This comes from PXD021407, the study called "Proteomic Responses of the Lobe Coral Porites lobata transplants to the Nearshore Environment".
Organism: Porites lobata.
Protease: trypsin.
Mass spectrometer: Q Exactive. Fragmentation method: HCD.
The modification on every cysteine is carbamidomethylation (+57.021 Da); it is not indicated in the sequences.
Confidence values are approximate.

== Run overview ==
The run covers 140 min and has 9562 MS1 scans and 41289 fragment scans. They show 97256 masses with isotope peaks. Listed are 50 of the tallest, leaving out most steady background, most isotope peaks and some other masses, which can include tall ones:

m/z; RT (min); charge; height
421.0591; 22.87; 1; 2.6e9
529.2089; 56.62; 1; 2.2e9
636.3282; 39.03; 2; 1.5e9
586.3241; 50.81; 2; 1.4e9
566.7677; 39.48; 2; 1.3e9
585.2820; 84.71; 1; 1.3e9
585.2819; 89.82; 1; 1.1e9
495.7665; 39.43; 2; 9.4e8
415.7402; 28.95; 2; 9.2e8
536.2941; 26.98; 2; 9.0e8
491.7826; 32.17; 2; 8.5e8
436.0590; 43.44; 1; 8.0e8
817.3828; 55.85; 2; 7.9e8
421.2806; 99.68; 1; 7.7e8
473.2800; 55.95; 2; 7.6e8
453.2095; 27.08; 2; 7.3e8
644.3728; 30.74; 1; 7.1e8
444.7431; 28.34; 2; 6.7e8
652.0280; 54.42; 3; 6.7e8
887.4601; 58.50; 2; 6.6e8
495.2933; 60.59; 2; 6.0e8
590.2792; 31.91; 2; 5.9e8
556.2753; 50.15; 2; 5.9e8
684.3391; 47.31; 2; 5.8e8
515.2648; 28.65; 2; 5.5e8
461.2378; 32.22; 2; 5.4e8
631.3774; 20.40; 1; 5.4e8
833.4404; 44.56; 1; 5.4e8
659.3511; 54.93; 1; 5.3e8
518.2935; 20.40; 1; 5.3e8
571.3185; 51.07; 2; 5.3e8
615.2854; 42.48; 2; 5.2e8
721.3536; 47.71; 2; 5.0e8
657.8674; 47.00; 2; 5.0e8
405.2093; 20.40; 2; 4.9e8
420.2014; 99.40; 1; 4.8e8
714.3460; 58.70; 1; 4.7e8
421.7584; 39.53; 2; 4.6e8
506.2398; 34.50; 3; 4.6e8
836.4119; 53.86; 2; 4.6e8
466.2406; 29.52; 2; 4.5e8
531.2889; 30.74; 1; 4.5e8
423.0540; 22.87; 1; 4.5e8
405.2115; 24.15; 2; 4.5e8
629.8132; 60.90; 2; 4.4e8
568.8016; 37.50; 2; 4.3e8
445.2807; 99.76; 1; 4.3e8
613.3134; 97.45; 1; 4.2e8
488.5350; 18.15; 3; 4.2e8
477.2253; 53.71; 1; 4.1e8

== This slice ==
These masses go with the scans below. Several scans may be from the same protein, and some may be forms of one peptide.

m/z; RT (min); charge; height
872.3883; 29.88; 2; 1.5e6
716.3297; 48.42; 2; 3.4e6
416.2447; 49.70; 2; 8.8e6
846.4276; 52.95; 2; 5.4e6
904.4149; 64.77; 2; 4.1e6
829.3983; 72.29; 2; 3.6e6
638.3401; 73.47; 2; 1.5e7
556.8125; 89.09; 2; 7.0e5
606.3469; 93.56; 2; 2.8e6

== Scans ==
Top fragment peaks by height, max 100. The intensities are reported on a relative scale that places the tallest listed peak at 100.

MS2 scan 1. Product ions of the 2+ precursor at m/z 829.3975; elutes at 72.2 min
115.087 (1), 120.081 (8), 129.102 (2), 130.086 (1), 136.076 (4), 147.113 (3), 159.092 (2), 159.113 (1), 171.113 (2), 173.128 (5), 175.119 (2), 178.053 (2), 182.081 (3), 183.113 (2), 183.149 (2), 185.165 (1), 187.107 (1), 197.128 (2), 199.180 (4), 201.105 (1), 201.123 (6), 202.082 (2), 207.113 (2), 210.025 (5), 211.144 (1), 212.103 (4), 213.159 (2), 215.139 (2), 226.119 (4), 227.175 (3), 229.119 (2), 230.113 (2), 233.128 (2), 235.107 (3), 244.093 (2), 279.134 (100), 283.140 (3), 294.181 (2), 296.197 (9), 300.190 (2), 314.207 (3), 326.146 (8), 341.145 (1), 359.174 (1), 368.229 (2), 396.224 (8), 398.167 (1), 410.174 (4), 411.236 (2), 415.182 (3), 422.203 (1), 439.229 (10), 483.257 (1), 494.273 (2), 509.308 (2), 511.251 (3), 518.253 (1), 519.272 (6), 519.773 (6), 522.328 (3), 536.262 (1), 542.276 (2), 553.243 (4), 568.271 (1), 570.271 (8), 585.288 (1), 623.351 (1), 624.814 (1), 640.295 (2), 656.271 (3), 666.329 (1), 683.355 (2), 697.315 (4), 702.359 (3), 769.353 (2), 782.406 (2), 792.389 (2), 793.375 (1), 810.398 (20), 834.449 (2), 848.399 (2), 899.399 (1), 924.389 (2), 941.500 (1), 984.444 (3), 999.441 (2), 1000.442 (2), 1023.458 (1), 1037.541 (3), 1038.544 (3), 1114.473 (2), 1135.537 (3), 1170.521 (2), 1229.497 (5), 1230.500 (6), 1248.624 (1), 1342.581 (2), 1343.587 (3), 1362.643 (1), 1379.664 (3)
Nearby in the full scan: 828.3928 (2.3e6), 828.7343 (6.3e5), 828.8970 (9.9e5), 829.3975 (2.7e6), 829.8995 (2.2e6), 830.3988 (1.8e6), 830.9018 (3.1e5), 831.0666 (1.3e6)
Peaks accounted for:
147.113  y1
294.181  y2
656.271  y5
769.353  y6
999.441  y8
1114.473  y9
1229.497  y10
1342.581  y11
201.123  b2
314.207  b3
129.102  y1-H2O
130.086  y1-NH3
183.113  b2-H2O
296.197  b3-H2O
173.128  a2
120.081  Imm-F
1000.442  y8 M+1
1230.500  y10 M+1
1343.587  y11 M+1
Best candidate: ISLLDDTELSCDFK at M+2
Chance of being right: 90%
Also possible: nothing close

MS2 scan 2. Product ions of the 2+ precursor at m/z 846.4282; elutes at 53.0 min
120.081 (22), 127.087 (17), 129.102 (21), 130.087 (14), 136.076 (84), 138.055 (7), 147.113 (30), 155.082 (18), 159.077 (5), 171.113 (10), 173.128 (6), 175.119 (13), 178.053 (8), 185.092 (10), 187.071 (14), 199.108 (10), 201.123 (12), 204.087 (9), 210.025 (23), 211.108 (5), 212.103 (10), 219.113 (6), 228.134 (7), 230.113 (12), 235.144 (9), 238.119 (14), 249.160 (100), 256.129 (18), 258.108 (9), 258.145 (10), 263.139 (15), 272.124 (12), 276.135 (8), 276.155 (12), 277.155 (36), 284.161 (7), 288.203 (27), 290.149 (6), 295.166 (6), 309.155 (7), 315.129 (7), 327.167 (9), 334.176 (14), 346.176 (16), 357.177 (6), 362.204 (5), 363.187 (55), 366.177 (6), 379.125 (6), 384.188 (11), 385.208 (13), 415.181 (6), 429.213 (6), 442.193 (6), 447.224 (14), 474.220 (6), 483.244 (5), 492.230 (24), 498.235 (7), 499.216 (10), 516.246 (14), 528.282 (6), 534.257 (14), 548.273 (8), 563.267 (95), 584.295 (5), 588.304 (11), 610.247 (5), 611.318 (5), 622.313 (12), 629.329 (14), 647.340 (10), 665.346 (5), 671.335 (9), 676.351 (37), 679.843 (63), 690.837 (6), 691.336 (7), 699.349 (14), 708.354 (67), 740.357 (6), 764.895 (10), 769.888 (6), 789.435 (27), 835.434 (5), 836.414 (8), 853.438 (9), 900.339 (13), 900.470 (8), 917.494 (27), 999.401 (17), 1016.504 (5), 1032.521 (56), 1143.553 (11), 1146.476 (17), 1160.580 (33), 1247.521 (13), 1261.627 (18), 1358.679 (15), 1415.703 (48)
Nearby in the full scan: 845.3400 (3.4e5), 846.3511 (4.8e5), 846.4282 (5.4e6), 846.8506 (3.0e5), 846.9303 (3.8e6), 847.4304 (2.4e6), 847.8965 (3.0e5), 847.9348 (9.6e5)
Peaks accounted for:
147.113  y1
276.155  y2
363.187  y3
492.230  y4
563.267  y5
676.351  y6
789.435  y7
917.494  y8
1032.521  y9
1160.580  y10
1261.627  y11
1358.679  y12
679.843  y12^2+
1415.703  y13
708.354  y13^2+
764.895  y14^2+
277.155  b2
334.176  b3
1016.504  b9
129.102  y1-H2O
130.087  y1-NH3
258.145  y2-H2O
474.220  y4-H2O
900.470  y8-NH3
1143.553  y10-NH3
622.313  y11-H2O^2+
671.335  y12-NH3^2+
699.349  y13-H2O^2+
249.160  a2
127.087  internal GP-CO
155.082  internal GP
171.113  internal LG
199.108  internal PT
212.103  internal TQ-H2O
230.113  internal TQ
238.119  internal GPT-H2O
256.129  internal GPT
309.155  internal PTQ-H2O
327.167  internal PTQ
357.177  internal DQL
384.188  internal GPTQ
442.193  internal PTQD
136.076  Imm-Y
Best candidate: YLGPTQDQLIAESEK
Chance of being right: 99%
Also possible: nothing close

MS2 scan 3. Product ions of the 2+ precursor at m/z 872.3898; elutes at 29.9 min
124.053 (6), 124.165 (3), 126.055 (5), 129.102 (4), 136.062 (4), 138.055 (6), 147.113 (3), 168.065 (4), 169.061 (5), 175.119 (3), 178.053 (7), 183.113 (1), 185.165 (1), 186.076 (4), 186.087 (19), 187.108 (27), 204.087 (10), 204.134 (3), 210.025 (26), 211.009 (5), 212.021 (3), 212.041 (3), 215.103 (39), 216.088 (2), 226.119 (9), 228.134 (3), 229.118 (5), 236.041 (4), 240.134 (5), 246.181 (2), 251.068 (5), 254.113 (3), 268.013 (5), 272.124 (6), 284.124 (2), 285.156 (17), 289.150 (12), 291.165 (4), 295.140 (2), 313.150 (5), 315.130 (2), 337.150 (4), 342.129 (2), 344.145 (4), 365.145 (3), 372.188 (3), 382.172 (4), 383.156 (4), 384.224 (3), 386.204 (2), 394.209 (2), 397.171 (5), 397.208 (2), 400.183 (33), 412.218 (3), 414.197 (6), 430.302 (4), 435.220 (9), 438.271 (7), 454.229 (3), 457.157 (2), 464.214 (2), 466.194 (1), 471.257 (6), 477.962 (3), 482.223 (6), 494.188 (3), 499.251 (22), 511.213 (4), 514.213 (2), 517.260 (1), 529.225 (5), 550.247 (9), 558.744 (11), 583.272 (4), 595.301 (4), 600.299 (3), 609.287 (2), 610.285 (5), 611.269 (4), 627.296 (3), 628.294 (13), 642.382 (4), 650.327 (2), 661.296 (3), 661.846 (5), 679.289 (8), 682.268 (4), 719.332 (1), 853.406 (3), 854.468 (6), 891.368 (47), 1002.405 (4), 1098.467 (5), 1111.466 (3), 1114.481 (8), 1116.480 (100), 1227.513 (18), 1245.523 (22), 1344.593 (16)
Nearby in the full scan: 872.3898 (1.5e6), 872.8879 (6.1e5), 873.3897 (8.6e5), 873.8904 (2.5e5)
Peaks accounted for:
147.113  y1
204.134  y2
291.165  y3
435.220  y5
550.247  y6
679.289  y7
891.368  y9
1116.480  y11
558.744  y11^2+
1245.523  y12
1344.593  y13
215.103  b2
272.124  b3
400.183  b4
499.251  b5
628.294  b6
853.406  b8
129.102  y1-H2O
1002.405  y10-NH3
1098.467  y11-H2O
1227.513  y12-H2O
254.113  b3-H2O
382.172  b4-H2O
383.156  b4-NH3
482.223  b5-NH3
610.285  b6-H2O
611.269  b6-NH3
187.108  a2
372.188  a4
471.257  a5
600.299  a6
186.087  internal GQ
226.119  internal PQ
228.134  internal QV
229.118  internal VE
285.156  internal VGQ
342.129  internal PDE
384.224  internal VGQV
414.197  internal GQVE
454.229  internal QVEP
457.157  internal PDED
682.268  internal PQPDED
Best candidate: DVGQVEPQPDEDGSSGK
Chance of being right: 99%
Also possible: nothing close

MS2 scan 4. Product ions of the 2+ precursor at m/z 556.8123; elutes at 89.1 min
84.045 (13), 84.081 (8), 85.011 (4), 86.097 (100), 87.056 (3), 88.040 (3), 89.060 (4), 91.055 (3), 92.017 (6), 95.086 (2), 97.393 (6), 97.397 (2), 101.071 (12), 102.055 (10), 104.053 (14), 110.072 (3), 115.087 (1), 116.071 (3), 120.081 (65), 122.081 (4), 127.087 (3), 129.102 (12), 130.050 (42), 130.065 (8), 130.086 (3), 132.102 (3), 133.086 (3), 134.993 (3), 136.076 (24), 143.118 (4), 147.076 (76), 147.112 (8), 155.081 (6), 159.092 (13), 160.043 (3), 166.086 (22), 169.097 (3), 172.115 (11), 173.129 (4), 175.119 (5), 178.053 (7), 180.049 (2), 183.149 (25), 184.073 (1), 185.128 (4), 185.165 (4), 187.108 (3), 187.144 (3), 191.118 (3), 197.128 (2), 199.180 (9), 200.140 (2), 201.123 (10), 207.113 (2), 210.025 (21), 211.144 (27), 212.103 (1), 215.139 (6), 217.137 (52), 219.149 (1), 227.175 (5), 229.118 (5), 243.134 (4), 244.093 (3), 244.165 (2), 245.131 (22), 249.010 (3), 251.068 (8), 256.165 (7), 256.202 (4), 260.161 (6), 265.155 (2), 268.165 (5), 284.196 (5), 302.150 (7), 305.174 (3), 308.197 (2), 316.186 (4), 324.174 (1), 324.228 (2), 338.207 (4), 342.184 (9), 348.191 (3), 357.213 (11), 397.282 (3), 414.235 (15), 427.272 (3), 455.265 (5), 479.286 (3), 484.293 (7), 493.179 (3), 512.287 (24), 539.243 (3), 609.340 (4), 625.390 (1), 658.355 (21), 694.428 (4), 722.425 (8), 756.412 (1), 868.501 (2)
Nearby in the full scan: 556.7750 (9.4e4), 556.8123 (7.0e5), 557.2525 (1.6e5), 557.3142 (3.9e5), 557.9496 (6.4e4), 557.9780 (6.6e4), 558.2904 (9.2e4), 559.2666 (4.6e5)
Peaks accounted for:
147.076  y1
260.161  y2
357.213  y3
414.235  y4
658.355  y6
245.131  b2
342.184  b3
455.265  b4
756.412  b7
130.050  y1-NH3
243.134  y2-NH3
324.174  b3-H2O
217.137  a2
427.272  a4
127.087  internal GP-CO
155.081  internal GP
183.149  internal IP-CO
211.144  internal IP
268.165  internal GPL
302.150  internal PFG
308.197  internal PLP
324.228  internal IPL
512.287  internal PLPFG
609.340  internal PLPFGP
84.045  Imm-Q-NH3
86.097  Imm-L/I
101.071  Imm-Q
104.053  Imm-M
120.081  Imm-F
Best candidate: MIPLPFGPLQ
Chance of being right: 99%
Also possible: nothing close

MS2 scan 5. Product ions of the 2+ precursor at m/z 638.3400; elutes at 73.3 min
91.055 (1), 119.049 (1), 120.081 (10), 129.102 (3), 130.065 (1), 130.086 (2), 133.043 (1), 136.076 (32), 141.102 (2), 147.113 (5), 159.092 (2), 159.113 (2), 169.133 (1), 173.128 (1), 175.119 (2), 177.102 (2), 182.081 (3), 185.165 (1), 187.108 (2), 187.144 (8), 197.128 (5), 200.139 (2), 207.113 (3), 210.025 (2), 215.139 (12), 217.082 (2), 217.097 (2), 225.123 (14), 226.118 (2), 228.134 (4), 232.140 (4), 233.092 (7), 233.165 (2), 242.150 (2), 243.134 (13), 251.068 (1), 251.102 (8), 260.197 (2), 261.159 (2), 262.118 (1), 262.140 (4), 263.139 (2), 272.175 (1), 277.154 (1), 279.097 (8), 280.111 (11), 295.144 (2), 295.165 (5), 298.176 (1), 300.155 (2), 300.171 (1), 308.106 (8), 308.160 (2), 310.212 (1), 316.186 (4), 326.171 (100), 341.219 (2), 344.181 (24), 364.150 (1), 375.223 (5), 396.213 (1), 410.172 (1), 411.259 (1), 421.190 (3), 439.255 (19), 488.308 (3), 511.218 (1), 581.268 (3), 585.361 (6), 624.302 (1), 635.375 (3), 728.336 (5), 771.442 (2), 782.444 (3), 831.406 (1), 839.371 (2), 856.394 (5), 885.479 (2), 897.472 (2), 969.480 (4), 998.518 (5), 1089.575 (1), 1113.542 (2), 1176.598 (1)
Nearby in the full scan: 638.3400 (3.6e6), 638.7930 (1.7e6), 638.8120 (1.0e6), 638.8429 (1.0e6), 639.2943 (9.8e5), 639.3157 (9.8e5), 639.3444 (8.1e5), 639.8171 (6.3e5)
Peaks accounted for:
147.113  y1
260.197  y2
488.308  y4
585.361  y5
771.442  y6
885.479  y7
1089.575  y9
1176.598  y10
187.108  b2
129.102  y1-H2O
130.086  y1-NH3
226.118  b3-H2O
159.113  a2
120.081  Imm-F
159.092  Imm-W
Best candidate: VSGFNWPEVLK
Chance of being right: 90%
Also possible: nothing close
Likely co-fragmented peptide: CFIQFFSDGR, 2+, precursor 638.79. Ions: y1 175.119, y2 232.140, b2 308.106, b3 421.190, y5 581.268, y6 728.336, y7 856.394, y8 969.480

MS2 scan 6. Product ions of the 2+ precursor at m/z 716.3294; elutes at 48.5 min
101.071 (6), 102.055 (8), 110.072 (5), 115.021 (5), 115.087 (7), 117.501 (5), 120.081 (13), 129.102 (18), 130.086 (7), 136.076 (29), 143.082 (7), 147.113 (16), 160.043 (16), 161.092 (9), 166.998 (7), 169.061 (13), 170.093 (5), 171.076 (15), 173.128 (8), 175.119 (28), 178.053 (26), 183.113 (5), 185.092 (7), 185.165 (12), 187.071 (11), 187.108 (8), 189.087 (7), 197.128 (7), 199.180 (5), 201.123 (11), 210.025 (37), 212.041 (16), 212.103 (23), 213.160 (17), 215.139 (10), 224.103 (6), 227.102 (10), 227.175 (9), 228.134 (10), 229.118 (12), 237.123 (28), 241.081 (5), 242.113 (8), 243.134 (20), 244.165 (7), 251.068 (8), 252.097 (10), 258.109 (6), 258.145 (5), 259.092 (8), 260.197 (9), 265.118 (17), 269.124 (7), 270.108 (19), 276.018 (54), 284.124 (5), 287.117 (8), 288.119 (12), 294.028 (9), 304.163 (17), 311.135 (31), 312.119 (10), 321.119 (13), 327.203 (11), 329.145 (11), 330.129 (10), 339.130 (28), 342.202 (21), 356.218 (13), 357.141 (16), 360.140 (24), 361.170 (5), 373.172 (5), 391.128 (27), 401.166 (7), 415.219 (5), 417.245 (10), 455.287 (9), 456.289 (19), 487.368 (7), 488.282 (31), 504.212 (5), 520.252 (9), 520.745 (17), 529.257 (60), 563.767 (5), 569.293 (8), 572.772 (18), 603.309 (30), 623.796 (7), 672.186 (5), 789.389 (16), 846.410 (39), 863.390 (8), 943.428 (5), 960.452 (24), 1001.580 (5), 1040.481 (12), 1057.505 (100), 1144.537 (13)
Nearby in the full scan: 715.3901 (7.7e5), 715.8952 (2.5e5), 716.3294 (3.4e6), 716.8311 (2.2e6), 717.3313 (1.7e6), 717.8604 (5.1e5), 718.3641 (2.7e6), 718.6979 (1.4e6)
Peaks accounted for:
175.119  y1
304.163  y2
417.245  y3
488.282  y4
603.309  y5
789.389  y6
846.410  y7
960.452  y8
1057.505  y9
529.257  y9^2+
1144.537  y10
572.772  y10^2+
187.071  b2
288.119  b3
943.428  y8-NH3
1040.481  y9-NH3
520.252  y9-H2O^2+
520.745  y9-NH3^2+
563.767  y10-H2O^2+
169.061  b2-H2O
270.108  b3-H2O
357.141  b4-H2O
102.055  a1
269.124  internal PNG
Best candidate: EGTSPNGWDAIER
Chance of being right: 99%
Also possible: nothing close

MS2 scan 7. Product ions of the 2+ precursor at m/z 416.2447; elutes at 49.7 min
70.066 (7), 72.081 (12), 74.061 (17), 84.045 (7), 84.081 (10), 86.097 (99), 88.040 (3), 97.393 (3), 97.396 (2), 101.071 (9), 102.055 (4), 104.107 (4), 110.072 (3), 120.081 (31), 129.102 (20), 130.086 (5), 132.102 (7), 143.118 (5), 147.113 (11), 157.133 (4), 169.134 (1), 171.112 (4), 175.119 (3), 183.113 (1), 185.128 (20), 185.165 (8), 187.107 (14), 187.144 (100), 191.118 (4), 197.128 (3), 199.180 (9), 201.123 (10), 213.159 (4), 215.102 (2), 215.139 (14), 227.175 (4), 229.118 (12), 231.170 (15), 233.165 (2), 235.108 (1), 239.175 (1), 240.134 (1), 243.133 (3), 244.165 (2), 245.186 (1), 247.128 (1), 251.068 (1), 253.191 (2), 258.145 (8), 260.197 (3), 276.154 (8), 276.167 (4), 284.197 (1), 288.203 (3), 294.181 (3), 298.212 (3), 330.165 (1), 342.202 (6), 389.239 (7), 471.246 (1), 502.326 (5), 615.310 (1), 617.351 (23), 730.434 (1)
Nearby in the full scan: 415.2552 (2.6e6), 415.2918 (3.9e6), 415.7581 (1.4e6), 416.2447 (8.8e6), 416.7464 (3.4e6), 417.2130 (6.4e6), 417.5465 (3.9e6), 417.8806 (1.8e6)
Peaks accounted for:
147.113  y1
276.154  y2
389.239  y3
502.326  y4
617.351  y5
730.434  y6
215.139  b2
330.165  b3
129.102  y1-H2O
130.086  y1-NH3
258.145  y2-H2O
197.128  b2-H2O
74.061  a1
187.144  a2
199.180  internal LL-CO
201.123  internal LD-CO
227.175  internal LL
229.118  internal LD
243.133  internal LE
342.202  internal LDL
471.246  internal DLLE
84.045  Imm-E-H2O
84.081  Imm-K-NH3
86.097  Imm-L/I
88.040  Imm-D
102.055  Imm-E
Best candidate: TLDLLEK
Chance of being right: 98%
Also possible: nothing close

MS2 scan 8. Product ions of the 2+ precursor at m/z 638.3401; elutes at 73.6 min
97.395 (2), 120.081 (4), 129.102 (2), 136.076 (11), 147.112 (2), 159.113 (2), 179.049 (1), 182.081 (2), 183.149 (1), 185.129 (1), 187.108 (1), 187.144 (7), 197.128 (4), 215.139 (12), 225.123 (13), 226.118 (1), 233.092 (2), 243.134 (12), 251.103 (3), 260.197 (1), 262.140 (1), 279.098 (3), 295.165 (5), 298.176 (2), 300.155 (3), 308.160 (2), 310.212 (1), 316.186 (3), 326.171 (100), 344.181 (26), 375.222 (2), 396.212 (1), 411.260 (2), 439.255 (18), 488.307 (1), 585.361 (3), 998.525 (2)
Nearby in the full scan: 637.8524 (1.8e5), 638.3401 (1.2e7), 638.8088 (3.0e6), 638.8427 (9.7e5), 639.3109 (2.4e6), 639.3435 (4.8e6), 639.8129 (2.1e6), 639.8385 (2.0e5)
Same precursor as scan 5 and at about the same time. Shared peaks include scan 5's b2, y1, y2, y4 and y5.
Peaks accounted for:
147.112  y1
260.197  y2
488.307  y4
585.361  y5
187.108  b2
129.102  y1-H2O
226.118  b3-H2O
159.113  a2
120.081  Imm-F
Best candidate: VSGFNWPEVLK
Chance of being right: 90%
Also possible: nothing close

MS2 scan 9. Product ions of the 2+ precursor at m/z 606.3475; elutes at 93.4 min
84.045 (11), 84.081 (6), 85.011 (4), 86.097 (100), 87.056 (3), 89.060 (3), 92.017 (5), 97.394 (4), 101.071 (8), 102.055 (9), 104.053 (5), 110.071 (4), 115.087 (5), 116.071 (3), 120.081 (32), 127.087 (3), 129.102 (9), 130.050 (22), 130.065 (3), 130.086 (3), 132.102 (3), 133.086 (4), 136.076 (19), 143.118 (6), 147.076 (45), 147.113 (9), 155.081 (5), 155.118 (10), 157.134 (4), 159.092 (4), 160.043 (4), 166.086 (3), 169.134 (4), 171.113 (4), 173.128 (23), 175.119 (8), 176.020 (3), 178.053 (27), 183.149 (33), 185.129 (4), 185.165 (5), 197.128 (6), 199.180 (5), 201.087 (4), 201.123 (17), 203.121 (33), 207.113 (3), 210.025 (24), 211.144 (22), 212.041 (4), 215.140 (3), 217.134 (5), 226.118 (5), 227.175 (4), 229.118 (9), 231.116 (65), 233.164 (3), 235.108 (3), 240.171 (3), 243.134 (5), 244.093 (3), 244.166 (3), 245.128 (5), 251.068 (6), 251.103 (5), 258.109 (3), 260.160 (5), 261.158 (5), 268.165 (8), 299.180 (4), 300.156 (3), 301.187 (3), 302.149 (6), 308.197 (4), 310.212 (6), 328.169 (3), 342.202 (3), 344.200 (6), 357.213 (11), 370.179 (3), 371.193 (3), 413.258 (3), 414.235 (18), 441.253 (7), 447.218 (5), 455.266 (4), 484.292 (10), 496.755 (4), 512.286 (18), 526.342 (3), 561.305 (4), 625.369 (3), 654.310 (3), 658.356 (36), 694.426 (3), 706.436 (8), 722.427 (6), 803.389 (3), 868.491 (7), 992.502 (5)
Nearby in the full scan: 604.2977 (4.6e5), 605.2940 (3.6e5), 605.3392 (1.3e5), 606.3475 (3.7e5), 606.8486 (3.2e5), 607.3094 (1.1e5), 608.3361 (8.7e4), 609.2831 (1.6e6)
Compared with scan 4, this peptide measures about 99.07 Da heavier. Recurring here: scan 4's y1, y2, y3, y4 and y6. Shifted by that mass: scan 4's b2 to 344.200 (b3 here), b3 to 441.253 (b4 here).
Peaks accounted for:
147.076  y1
260.160  y2
357.213  y3
414.235  y4
561.305  y5
658.356  y6
868.491  y8
231.116  b2
344.200  b3
441.253  b4
130.050  y1-NH3
243.134  y2-NH3
203.121  a2
413.258  a4
127.087  internal GP-CO
155.081  internal GP
183.149  internal IP-CO
211.144  internal IP
217.134  internal PF-CO
245.128  internal PF
268.165  internal GPL
302.149  internal PFG
308.197  internal PLP
455.266  internal MIPL
512.286  internal PLPFG
84.045  Imm-Q-NH3
86.097  Imm-L/I
101.071  Imm-Q
104.053  Imm-M
120.081  Imm-F
Best candidate: VMIPLPFGPLQ
Chance of being right: 99%
Also possible: nothing close

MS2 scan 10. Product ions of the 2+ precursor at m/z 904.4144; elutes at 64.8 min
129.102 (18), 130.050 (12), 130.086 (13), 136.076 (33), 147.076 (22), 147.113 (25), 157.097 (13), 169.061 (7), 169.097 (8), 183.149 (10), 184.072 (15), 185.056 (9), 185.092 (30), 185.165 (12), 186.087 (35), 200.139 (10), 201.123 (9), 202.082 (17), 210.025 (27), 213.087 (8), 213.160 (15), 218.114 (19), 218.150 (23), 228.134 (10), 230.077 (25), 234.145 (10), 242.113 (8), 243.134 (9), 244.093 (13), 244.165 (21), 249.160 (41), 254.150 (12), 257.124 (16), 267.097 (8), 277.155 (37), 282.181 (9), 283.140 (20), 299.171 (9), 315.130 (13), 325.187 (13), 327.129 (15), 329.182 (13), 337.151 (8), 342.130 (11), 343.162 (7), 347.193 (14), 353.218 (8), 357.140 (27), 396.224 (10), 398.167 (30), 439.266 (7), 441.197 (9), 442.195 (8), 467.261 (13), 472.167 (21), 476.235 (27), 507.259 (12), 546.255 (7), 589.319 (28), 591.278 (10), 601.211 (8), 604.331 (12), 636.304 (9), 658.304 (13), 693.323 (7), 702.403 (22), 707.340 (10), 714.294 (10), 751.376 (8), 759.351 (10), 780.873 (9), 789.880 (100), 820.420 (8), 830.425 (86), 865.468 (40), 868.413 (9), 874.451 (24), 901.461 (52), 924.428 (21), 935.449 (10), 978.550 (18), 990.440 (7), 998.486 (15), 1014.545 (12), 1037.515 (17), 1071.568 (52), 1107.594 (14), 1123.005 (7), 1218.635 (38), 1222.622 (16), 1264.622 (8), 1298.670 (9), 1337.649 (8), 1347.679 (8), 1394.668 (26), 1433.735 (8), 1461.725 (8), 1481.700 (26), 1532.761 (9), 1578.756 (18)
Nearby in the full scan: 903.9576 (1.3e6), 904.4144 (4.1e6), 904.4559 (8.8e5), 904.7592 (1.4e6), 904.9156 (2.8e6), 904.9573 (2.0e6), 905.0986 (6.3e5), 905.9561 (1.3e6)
Peaks accounted for:
147.113  y1
218.150  y2
347.193  y3
476.235  y4
589.319  y5
702.403  y6
865.468  y7
978.550  y8
1107.594  y9
1222.622  y10
1337.649  y11
1394.668  y12
1481.700  y13
1578.756  y14
789.880  y14^2+
230.077  b2
327.129  b3
129.102  y1-H2O
130.086  y1-NH3
200.139  y2-H2O
201.123  y2-NH3
329.182  y3-H2O
780.873  y14-H2O^2+
202.082  a2
242.113  internal PSG
357.140  internal DPSG
472.167  internal PSGDD
601.211  internal PSGDDE
136.076  Imm-Y
Best candidate: NDPSGDDEIYLLEEAK
Chance of being right: 99%
Also possible: nothing close
Likely co-fragmented peptide: YLANEFGLAPETNLEK, 2+, precursor 904.96. Ions: b2 277.155, b5 591.278, y5 604.331, y7 830.425, y8 901.461, y9 1014.545, y10 1071.568, y11 1218.635, y12 1347.679, y13 1461.725, y14 1532.761

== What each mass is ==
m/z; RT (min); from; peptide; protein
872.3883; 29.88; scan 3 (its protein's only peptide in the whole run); DVGQVEPQPDEDGSSGK; Uncharacterized protein (A0ABN8N846) (rests on one peptide)
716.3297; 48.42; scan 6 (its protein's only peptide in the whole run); EGTSPNGWDAIER; Fe2OG dioxygenase domain-containing protein (A0ABN8MVB8) (rests on one peptide)
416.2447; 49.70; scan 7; TLDLLEK; FERM domain-containing protein (A0ABN8RI99)
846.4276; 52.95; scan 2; YLGPTQDQLIAESEK; FERM domain-containing protein (A0ABN8RI99)
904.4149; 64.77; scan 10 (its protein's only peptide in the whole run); NDPSGDDEIYLLEEAK; EGF-like domain-containing protein (A0ABN8PXZ8) (rests on one peptide)
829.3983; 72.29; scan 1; ISLLDDTELSCDFK at M+2; FERM domain-containing protein (A0ABN8RI99)
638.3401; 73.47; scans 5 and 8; VSGFNWPEVLK; FERM domain-containing protein (A0ABN8RI99)
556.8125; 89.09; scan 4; MIPLPFGPLQ; NIPSNAP domain-containing protein (A0ABN8NH53)
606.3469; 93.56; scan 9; VMIPLPFGPLQ; NIPSNAP domain-containing protein (A0ABN8NH53)

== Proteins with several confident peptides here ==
- Scans 1, 2, 5, 7 and 8: 4 peptides of FERM domain-containing protein (PLOB_00020032, A0ABN8RI99). These scans cover residues 18-31, 46-52, 235-245 and 317-331 of its 494 residues.
- Scans 4 and 9: 2 peptides of NIPSNAP domain-containing protein (PLOB_00017642, A0ABN8NH53). These scans cover residues 273-283 of its 283 residues.